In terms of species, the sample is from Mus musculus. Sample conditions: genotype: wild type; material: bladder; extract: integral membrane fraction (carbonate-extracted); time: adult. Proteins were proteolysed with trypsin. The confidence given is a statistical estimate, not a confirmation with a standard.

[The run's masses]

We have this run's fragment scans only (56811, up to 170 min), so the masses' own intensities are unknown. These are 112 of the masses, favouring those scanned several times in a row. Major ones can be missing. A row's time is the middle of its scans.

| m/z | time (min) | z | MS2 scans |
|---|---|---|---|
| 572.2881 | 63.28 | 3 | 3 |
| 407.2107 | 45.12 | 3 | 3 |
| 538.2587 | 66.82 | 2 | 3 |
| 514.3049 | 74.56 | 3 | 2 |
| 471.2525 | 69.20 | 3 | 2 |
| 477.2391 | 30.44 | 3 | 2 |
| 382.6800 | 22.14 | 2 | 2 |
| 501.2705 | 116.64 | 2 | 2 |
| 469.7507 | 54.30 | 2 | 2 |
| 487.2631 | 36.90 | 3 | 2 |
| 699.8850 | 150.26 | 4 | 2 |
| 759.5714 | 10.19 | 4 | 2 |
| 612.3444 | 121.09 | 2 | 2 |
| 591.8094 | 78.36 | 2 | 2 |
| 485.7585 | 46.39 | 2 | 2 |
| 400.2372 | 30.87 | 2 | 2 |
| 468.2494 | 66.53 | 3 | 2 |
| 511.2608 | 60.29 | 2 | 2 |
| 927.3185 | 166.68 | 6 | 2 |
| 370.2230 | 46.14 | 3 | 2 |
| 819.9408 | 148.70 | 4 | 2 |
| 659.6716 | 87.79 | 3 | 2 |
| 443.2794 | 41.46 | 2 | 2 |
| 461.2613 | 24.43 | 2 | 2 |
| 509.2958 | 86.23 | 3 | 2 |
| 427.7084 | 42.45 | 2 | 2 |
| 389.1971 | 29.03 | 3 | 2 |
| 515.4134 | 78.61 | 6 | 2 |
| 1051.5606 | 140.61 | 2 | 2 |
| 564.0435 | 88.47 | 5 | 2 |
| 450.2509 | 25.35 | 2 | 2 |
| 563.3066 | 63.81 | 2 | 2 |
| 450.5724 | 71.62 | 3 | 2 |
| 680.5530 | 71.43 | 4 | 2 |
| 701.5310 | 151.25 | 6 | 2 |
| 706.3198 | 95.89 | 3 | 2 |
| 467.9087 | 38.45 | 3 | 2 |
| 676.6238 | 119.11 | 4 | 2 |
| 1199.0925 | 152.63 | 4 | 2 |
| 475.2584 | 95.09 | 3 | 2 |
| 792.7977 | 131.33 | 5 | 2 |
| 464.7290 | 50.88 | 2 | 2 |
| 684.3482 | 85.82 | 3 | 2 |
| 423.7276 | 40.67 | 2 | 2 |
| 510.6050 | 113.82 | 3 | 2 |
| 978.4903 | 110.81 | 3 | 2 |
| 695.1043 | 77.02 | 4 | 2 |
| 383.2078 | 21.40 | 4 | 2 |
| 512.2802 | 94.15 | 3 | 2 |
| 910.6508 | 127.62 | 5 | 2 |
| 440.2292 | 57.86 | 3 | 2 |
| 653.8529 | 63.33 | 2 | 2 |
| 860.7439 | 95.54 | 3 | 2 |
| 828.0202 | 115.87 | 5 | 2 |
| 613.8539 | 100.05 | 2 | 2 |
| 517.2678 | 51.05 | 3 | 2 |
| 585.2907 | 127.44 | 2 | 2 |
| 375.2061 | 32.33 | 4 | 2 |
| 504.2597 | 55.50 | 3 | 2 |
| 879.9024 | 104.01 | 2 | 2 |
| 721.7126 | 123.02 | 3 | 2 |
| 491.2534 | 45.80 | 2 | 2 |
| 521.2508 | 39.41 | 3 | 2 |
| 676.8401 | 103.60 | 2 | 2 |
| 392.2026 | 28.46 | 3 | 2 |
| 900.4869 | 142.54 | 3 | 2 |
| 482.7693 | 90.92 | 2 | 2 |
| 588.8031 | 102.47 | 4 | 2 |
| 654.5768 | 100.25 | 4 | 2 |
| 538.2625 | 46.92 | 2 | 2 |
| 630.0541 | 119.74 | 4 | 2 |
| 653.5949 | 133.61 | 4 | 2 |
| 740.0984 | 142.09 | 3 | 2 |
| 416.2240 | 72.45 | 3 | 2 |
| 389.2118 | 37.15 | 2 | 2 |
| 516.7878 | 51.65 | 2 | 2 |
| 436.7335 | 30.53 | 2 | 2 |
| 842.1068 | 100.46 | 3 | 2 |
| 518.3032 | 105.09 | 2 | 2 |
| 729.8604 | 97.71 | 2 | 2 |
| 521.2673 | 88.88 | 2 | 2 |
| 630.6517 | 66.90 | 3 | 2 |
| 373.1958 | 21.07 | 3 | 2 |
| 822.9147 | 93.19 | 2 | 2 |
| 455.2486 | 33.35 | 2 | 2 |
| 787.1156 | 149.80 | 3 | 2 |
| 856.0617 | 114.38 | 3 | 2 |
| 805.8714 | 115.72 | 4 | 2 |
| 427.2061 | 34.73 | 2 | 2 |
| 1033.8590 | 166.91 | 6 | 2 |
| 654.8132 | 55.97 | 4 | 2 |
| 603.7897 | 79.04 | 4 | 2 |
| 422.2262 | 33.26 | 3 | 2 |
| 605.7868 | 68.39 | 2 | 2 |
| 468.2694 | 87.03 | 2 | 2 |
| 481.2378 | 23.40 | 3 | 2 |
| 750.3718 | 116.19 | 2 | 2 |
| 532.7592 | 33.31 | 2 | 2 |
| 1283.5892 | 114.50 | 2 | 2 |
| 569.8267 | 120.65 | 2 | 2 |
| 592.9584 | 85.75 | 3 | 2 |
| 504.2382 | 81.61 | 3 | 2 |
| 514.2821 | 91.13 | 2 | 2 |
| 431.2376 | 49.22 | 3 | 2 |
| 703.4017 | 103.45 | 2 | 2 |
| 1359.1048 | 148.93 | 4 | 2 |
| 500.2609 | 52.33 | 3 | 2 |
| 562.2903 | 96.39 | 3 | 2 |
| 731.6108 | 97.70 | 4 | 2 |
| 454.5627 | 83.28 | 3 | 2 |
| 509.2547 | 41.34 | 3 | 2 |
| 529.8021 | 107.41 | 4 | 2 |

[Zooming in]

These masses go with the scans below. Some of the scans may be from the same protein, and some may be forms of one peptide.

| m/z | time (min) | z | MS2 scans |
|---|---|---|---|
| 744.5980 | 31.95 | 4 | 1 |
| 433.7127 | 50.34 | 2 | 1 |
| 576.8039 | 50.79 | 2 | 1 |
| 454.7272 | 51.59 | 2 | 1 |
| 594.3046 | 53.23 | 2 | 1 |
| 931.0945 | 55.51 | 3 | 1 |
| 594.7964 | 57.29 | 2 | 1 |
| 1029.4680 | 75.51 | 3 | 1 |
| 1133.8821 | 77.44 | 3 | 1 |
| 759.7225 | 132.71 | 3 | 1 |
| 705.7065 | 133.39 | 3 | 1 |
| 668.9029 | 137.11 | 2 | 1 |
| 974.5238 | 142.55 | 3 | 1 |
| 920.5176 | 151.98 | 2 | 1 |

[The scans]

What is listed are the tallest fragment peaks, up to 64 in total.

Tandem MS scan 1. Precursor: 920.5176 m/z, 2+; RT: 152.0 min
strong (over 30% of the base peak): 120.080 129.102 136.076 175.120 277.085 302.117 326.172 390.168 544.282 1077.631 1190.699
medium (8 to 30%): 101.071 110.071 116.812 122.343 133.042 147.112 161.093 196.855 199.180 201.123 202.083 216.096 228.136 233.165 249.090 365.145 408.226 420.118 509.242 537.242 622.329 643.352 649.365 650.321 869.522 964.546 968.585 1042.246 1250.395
Possible peptides:
#1 M[Oxidation]ELFLILTTILQNFK 99%
Protein: Cytochrome P450 2C29 (Cyp2c29, Q64458) (or a close relative)
Peaks accounted for: 147.112 y1 | 408.226 y3 | 649.365 y5 | 964.546 y8 | 1077.631 y9 | 1190.699 y10 | 277.085 b2 | 390.168 b3 | 537.242 b4 | 650.321 b5 | 129.102 y1-H2O | 326.172 b3-CH4SO | 249.090 a2 | 509.242 a4 | 622.329 a5 | 101.071 Imm-Q | 120.080 Imm-F

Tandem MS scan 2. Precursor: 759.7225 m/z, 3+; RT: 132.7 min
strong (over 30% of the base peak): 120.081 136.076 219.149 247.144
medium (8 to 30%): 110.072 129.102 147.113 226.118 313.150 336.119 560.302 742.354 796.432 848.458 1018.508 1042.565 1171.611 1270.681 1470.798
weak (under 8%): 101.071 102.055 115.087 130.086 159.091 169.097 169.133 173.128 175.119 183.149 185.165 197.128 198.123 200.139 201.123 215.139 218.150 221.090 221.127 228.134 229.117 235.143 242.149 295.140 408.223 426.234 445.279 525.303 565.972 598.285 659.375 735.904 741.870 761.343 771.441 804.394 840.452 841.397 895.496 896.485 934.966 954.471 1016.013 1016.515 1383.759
Possible peptides:
#1 FVYGDPQSLVEFVHVDNLAK 99%
Protein: Short-chain dehydrogenase/reductase family 42E member 1 (Sdr42e1, Q9D665)
Peaks accounted for: 147.113 y1 | 218.150 y2 | 445.279 y4 | 560.302 y5 | 659.375 y6 | 796.432 y7 | 895.496 y8 | 1042.565 y9 | 1171.611 y10 | 1270.681 y11 | 1383.759 y12 | 1470.798 y13 | 735.904 y13²⁺ | 848.458 y15²⁺ | 1016.013 y18²⁺ | 247.144 b2 | 129.102 y1-H2O | 130.086 y1-NH3 | 200.139 y2-H2O | 201.123 y2-NH3 | 219.149 a2 | 198.123 int(PQ-CO) | 221.090 int(YG) | 226.118 int(PQ) | 228.134 int(NL) | 229.117 int(VE) | 295.140 int(PQS-H2O) | 313.150 int(PQS) | 336.119 int(YGD) | 426.234 int(PQSL) | 525.303 int(PQSLV) | 101.071 Imm-Q | 102.055 Imm-E | 110.072 Imm-H | 120.081 Imm-F | 136.076 Imm-Y | 1016.515 y18²⁺ 13C

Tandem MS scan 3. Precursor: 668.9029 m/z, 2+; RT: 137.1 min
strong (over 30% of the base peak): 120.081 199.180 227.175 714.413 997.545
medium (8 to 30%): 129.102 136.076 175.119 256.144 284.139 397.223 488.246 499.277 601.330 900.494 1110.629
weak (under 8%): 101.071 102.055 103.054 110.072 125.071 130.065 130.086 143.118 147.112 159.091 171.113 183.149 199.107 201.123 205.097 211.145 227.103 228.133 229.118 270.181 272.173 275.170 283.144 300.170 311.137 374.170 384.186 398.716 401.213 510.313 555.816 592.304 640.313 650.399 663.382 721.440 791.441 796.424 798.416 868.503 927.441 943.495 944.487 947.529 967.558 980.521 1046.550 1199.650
Possible peptides:
#1 ILIPWLLSPER 99%
Protein: Atlastin-1 (Atl1, Q8BH66)
Peaks accounted for: 175.119 y1 | 401.213 y3 | 488.246 y4 | 601.330 y5 | 714.413 y6 | 900.494 y7 | 997.545 y8 | 499.277 y8²⁺ | 1110.629 y9 | 555.816 y9²⁺ | 227.175 b2 | 384.186 y3-NH3 | 980.521 y8-NH3 | 199.180 a2 | 183.149 int(IP-CO) | 199.107 int(PE-CO) | 201.123 int(LS) | 211.145 int(IP) | 227.103 int(PE) | 256.144 int(PW-CO) | 272.173 int(WL-CO) | 284.139 int(PW) | 300.170 int(WL) | 397.223 int(IPW) | 102.055 Imm-E | 159.091 Imm-W

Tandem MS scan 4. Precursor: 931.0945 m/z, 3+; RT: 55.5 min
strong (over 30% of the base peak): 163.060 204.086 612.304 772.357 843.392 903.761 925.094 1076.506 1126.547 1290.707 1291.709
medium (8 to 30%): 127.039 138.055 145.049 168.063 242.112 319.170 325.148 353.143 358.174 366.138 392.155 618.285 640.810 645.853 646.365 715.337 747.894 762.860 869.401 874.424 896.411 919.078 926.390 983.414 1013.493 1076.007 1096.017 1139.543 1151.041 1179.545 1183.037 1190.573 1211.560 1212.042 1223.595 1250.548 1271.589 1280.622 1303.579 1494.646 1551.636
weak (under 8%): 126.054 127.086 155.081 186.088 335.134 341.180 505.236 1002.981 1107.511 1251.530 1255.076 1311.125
Possible peptides:
#1 QGPSGSSGERGPP[Oxidation]GPM[Oxidation]GPP[Oxidation]GLAGPP[Oxidation]GESGR 35%
#2 QGPSGSSGERGPP[Oxidation]GP[Oxidation]MGPP[Oxidation]GLAGPP[Oxidation]GESGR 35%
Localization is not certain.
Protein: Collagen alpha-1(I) chain (Col1a1, P11087), if the peptide is right
Peaks accounted for (best match): 319.170 y3 | 505.236 y5 | 618.285 y6 | 715.337 y7 | 358.174 y7²⁺ | 772.357 y8 | 843.392 y9 | 1013.493 y11 | 1126.547 y12 | 1223.595 y13 | 612.304 y13²⁺ | 1280.622 y14 | 640.810 y14²⁺ | 762.860 y16²⁺ | 896.411 y19²⁺ | 1002.981 y21²⁺ | 1096.017 y23²⁺ | 1139.543 y24²⁺ | 1183.037 y25²⁺ | 1211.560 y26²⁺ | 1255.076 y27²⁺ | 1303.579 y28²⁺ | 869.401 y28³⁺ | 186.088 b2 | 1151.041 y25-CH4SO²⁺ | 353.143 b4-NH3 | 926.390 b10-NH3 | 983.414 b11-NH3 | 1250.548 b14-NH3 | 1494.646 b16-NH3 | 1551.636 b17-NH3 | 1271.589 b28-H2O²⁺ | 925.094 parent-H2O³⁺ | 127.086 int(GP-CO) | 155.081 int(GP) | 242.112 int(GPS) | 325.148 int(GPP[Oxidation]G)

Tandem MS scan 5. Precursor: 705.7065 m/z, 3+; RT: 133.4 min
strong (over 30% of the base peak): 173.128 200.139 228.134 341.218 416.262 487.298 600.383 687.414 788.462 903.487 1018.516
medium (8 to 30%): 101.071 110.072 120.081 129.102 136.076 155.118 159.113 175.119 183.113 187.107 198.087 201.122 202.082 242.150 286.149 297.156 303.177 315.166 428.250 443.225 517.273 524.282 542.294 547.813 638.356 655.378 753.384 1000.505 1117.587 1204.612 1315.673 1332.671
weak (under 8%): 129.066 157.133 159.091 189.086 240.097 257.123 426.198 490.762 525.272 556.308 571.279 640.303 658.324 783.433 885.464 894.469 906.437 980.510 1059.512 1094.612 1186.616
Possible peptides:
#1 NLISNLQQSVDDTSLAIQR 99%
Protein: Collectin-12 (Colec12, Q8K4Q8)
Peaks accounted for: 175.119 y1 | 303.177 y2 | 416.262 y3 | 487.298 y4 | 600.383 y5 | 687.414 y6 | 788.462 y7 | 903.487 y8 | 1018.516 y9 | 1117.587 y10 | 1204.612 y11 | 1332.671 y12 | 228.134 b2 | 341.218 b3 | 428.250 b4 | 542.294 b5 | 655.378 b6 | 783.433 b7 | 286.149 y2-NH3 | 1000.505 y9-H2O | 658.324 y12-NH3²⁺ | 524.282 b5-H2O | 638.356 b6-NH3 | 894.469 b8-NH3 | 980.510 b9-H2O | 200.139 a2 | 159.113 int(SV-CO) | 173.128 int(IS-CO) | 183.113 int(IS-H2O) | 187.107 int(SV) | 189.086 int(TS) | 201.122 int(IS) | 202.082 int(SN) | 242.150 int(LQ) | 257.123 int(QQ) | 297.156 int(ISN-H2O) | 315.166 int(ISN) | 443.225 int(SNLQ) | 101.071 Imm-Q

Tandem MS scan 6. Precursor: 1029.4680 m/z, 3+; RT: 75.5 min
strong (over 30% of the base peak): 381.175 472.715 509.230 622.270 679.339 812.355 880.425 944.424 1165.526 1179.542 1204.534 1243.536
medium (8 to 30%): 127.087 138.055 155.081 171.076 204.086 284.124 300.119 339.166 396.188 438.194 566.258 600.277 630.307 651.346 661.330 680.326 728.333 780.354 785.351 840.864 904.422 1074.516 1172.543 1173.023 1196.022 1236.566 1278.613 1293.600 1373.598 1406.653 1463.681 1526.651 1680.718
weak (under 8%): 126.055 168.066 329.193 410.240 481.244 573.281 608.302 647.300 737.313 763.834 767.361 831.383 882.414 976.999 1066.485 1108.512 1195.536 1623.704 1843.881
Possible peptides:
#1 GLP[Oxidation]GPP[Oxidation]GAP[Oxidation]GPQGFQGPPGEP[Oxidation]GEP[Oxidation]GGSGP[Oxidation]MGPR 30%
#2 GLP[Oxidation]GP[Oxidation]PGAP[Oxidation]GPQGFQGPPGEP[Oxidation]GEP[Oxidation]GGSGPM[Oxidation]GPR 5%
Localization is not certain.
Protein: Collagen alpha-1(I) chain (Col1a1, P11087), if the peptide is right
Peaks accounted for (best match): 329.193 y3 | 573.281 y5 | 630.307 y6 | 831.383 y9 | 944.424 y10 | 472.715 y10²⁺ | 1243.536 y13 | 622.270 y13²⁺ | 1526.651 y16 | 763.834 y16²⁺ | 1623.704 y17 | 812.355 y17²⁺ | 1680.718 y18 | 840.864 y18²⁺ | 1204.534 y25²⁺ | 1373.598 y29²⁺ | 608.302 b7 | 679.339 b8 | 1074.516 b12 | 1278.613 b14 | 1406.653 b15 | 1463.681 b16 | 1843.881 b20 | 1195.536 y25-H2O²⁺ | 1196.022 y25-NH3²⁺ | 661.330 b8-H2O | 651.346 a8 | 127.087 int(GP-CO) | 155.081 int(GP) | 171.076 int(P[Oxidation]G) | 284.124 int(PGE) | 300.119 int(GEP[Oxidation]) | 339.166 int(PP[Oxidation]GA) | 381.175 int(P[Oxidation]GPP[Oxidation]) | 396.188 int(P[Oxidation]GPQ) | 600.277 int(P[Oxidation]GPQGF)

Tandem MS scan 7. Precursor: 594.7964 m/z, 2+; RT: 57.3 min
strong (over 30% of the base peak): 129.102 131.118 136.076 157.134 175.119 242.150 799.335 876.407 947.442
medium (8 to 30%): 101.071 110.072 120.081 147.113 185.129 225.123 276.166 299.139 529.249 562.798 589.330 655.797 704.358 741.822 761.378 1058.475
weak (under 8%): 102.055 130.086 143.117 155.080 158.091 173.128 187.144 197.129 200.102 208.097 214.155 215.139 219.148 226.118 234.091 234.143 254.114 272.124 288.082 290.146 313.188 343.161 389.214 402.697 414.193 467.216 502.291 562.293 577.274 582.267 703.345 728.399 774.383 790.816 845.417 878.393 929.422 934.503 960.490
Possible peptides:
#1 LQAN[Deamidated]GDSLVDR 99%
Protein: Collectin-12 (Colec12, Q8K4Q8)
Peaks accounted for: 175.119 y1 | 290.146 y2 | 389.214 y3 | 589.330 y5 | 704.358 y6 | 761.378 y7 | 876.407 y8 | 947.442 y9 | 242.150 b2 | 313.188 b3 | 158.091 y1-NH3 | 1058.475 y10-NH3 | 529.249 y10-H2O²⁺ | 225.123 b2-NH3 | 214.155 a2 | 200.102 int(QA) | 288.082 int(N[Deamidated]GD) | 101.071 Imm-Q

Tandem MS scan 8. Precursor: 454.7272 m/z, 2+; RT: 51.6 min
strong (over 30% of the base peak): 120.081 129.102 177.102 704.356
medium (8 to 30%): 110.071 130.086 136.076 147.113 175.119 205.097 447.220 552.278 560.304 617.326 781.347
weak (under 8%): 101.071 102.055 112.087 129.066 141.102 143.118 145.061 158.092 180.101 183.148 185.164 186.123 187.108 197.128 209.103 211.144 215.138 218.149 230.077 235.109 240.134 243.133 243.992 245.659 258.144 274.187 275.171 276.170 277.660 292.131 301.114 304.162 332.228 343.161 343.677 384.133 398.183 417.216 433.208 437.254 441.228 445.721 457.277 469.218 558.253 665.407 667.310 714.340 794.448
Possible peptides:
#1 GFSGLD[Carbamidomethyl]GAK 90%
Protein: Collagen alpha-1(I) chain (Col1a1, P11087)
Peaks accounted for: 147.113 y1 | 218.149 y2 | 275.171 y3 | 447.220 y4 | 560.304 y5 | 617.326 y6 | 704.356 y7 | 205.097 b2 | 292.131 b3 | 129.102 y1-H2O | 130.086 y1-NH3 | 258.144 y3-NH3 | 343.677 y7-H2O²⁺ | 417.216 y8-H2O²⁺ | 177.102 a2 | 445.721 parent-H2O²⁺ | 101.071 int(GA-CO) | 129.066 int(GA) | 145.061 int(SG) | 230.077 int(D[Carbamidomethyl]G) | 235.109 int(FS) | 301.114 int(D[Carbamidomethyl]GA) | 343.161 int(GLD[Carbamidomethyl]) | 120.081 Imm-F

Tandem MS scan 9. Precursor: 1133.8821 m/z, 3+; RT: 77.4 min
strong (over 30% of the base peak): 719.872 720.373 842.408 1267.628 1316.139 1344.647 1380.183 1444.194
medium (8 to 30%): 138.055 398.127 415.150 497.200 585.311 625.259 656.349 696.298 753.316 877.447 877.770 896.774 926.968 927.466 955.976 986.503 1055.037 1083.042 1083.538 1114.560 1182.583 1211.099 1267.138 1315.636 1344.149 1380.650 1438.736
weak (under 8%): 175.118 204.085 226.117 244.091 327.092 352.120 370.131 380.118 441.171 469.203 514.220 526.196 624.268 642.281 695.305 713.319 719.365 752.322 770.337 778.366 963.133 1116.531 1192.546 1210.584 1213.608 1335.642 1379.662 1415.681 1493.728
Possible peptides: none found

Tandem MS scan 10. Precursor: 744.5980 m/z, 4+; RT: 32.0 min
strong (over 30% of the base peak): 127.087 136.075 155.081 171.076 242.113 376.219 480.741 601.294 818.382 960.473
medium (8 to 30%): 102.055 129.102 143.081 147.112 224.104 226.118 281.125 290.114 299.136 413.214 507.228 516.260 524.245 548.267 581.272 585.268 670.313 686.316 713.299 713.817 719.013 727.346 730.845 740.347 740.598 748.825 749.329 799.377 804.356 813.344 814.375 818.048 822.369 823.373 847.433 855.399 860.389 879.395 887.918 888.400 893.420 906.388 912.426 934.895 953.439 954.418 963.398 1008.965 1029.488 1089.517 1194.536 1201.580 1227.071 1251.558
Possible peptides:
#1 GPSGPQGPSGPP[Oxidation]GP[Oxidation]KGNSGEP[Oxidation]GAP[Oxidation]GNKGDTGAK 35%
#2 GPSGPQGPSGP[Oxidation]P[Oxidation]GPKGNSGEP[Oxidation]GAP[Oxidation]GNKGDTGAK 35%
Localization is not certain.
Protein: Collagen alpha-1(I) chain (Col1a1, P11087), if the peptide is right
Peaks accounted for (best match): 147.112 y1 | 376.219 y4 | 548.267 y6 | 847.433 y9 | 960.473 y10 | 480.741 y10²⁺ | 516.260 y11²⁺ | 1201.580 y13 | 601.294 y13²⁺ | 686.316 y22³⁺ | 818.048 y27³⁺ | 155.081 b2 | 242.113 b3 | 299.136 b4 | 524.245 b6 | 581.272 b7 | 822.369 b10 | 823.373 b19²⁺ | 129.102 y1-H2O | 224.104 b3-H2O | 281.125 b4-H2O | 804.356 b10-H2O | 814.375 b19-H2O²⁺ | 879.395 b20-NH3²⁺ | 127.087 a2 | 740.347 parent-NH3⁴⁺ | 143.081 int(P[Oxidation]G-CO) | 171.076 int(P[Oxidation]G) | 226.118 int(PQ) | 413.214 int(P[Oxidation]KGN) | 102.055 Imm-E | 740.598 parent-NH3⁴⁺ 13C

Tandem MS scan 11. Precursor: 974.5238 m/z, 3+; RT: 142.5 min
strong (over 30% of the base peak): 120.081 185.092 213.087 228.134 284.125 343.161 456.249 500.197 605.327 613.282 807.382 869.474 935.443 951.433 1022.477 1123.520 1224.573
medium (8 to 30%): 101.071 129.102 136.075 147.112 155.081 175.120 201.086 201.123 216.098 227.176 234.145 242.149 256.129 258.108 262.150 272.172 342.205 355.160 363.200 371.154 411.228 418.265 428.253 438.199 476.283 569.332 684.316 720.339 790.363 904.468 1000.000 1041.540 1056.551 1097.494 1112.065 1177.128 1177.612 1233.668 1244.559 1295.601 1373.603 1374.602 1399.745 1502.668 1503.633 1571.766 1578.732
Possible peptides:
#1 LNDILLQLNSLISSVQEHGNSLDAISK 90%
Protein: Macrophage scavenger receptor types I and II (Msr1, P30204)
Peaks accounted for: 147.112 y1 | 234.145 y2 | 418.265 y4 | 904.468 y9 | 1041.540 y10 | 1571.766 y15 | 1000.000 y19²⁺ | 1056.551 y20²⁺ | 1177.128 y22²⁺ | 1233.668 y23²⁺ | 228.134 b2 | 343.161 b3 | 456.249 b4 | 569.332 b5 | 129.102 y1-H2O | 201.123 y4-NH3²⁺ | 1112.065 y21-NH3²⁺ | 428.253 a4 | 342.205 int(DIL) | 101.071 Imm-Q

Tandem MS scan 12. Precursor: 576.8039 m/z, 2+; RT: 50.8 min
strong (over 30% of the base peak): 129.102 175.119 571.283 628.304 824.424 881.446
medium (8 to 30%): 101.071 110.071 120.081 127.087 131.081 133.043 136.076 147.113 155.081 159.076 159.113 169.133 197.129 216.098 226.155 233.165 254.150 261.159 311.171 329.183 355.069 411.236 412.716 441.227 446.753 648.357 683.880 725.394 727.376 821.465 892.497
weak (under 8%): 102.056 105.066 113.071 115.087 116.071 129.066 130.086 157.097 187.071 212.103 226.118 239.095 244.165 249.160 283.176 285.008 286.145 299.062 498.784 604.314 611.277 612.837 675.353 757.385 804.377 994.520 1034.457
Possible peptides:
#1 GTIGPVGPP[Oxidation]GER 65%
Protein: Collectin-12 (Colec12, Q8K4Q8), if the peptide is right
Peaks accounted for: 175.119 y1 | 571.283 y5 | 628.304 y6 | 727.376 y7 | 824.424 y8 | 412.716 y8²⁺ | 881.446 y9 | 441.227 y9²⁺ | 159.076 b2 | 329.183 b4 | 611.277 y6-NH3 | 254.150 b3-H2O | 311.171 b4-H2O | 131.081 a2 | 244.165 a3 | 127.087 int(GP-CO) | 129.102 int(VG-CO) | 155.081 int(GP) | 157.097 int(VG) | 169.133 int(PV-CO) | 187.071 int(GE) | 197.129 int(PV) | 102.056 Imm-E

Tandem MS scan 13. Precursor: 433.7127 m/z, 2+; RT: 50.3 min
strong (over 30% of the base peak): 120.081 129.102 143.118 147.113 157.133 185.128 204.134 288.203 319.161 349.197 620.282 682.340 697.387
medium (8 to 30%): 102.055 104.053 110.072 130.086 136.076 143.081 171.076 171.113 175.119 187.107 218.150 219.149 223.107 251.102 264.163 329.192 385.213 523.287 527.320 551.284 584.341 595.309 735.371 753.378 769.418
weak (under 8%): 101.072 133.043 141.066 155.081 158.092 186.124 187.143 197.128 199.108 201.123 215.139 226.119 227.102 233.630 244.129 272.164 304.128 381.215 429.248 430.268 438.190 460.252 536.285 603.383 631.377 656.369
Possible peptides:
#1 FVC[Carbamidomethyl]GDIR 70%
Protein: Short-chain dehydrogenase/reductase family 42E member 1 (Sdr42e1, Q9D665), if the peptide is right
Peaks accounted for: 175.119 y1 | 288.203 y2 | 460.252 y4 | 620.282 y5 | 158.092 y1-NH3 | 385.213 y3-H2O | 219.149 a2 | 120.081 Imm-F | 133.043 Imm-C(cam)

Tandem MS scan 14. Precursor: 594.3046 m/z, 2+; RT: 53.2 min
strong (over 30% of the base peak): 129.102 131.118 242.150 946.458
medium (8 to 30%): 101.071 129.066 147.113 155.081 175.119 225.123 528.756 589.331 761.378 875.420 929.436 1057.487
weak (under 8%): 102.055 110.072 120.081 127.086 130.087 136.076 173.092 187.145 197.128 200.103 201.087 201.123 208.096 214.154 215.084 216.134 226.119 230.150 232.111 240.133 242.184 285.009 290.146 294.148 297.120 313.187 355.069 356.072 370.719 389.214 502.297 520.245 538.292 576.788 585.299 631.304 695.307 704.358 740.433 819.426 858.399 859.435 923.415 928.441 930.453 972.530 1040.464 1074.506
Compared with scan 7, the neutral mass is about 0.98 Da lighter. Recurring here: that scan's b2, b3, y1, y2, y3, y5, y6 and y7. Moved by the same mass: scan 7's y8 to 875.420, y9 to 946.458.
Possible peptides:
#1 LQANGDSLVDR 99%
Protein: Collectin-12 (Colec12, Q8K4Q8)
Peaks accounted for: 175.119 y1 | 290.146 y2 | 389.214 y3 | 502.297 y4 | 589.331 y5 | 704.358 y6 | 761.378 y7 | 875.420 y8 | 946.458 y9 | 242.150 b2 | 313.187 b3 | 858.399 y8-NH3 | 928.441 y9-H2O | 929.436 y9-NH3 | 1057.487 y10-NH3 | 528.756 y10-H2O²⁺ | 225.123 b2-NH3 | 214.154 a2 | 585.299 parent-H2O²⁺ | 200.103 int(QA) | 201.123 int(SL) | 101.071 Imm-Q

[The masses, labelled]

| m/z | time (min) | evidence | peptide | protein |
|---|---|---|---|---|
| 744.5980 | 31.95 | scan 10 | GPSGPQGPSGPP[Oxidation]GP[Oxidation]KGNSGEP[Oxidation]GAP[Oxidation]GNKGDTGAK (only a guess) | Col1a1, if the peptide is right |
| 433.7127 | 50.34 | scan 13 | FVC[Carbamidomethyl]GDIR (uncertain) | Sdr42e1, if the peptide is right |
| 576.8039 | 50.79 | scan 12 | GTIGPVGPP[Oxidation]GER (uncertain) | Colec12, if the peptide is right |
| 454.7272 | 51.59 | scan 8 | GFSGLD[Carbamidomethyl]GAK | Col1a1 |
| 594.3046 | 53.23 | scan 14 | LQANGDSLVDR | Colec12 |
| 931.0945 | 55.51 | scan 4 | QGPSGSSGERGPP[Oxidation]GPM[Oxidation]GPP[Oxidation]GLAGPP[Oxidation]GESGR (only a guess) | Col1a1, if the peptide is right |
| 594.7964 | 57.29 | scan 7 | LQAN[Deamidated]GDSLVDR | Colec12 |
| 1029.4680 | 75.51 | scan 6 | GLP[Oxidation]GPP[Oxidation]GAP[Oxidation]GPQGFQGPPGEP[Oxidation]GEP[Oxidation]GGSGP[Oxidation]MGPR (only a guess) | Col1a1, if the peptide is right |
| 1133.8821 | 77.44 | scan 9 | unknown | - |
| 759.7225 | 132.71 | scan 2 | FVYGDPQSLVEFVHVDNLAK | Sdr42e1 |
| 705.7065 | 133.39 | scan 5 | NLISNLQQSVDDTSLAIQR | Colec12 |
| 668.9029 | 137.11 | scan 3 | ILIPWLLSPER | Atl1 |
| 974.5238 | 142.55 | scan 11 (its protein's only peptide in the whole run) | LNDILLQLNSLISSVQEHGNSLDAISK | Msr1 (rests on one peptide) |
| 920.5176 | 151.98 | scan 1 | M[Oxidation]ELFLILTTILQNFK | Cyp2c29 (or a close relative) |

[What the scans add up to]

- Scans 5, 7 and 14: 2 peptides of Collectin-12 (Colec12, Q8K4Q8). These scans cover residues 139-149 and 218-236 of its 742 residues. Scan 12 may belong here too.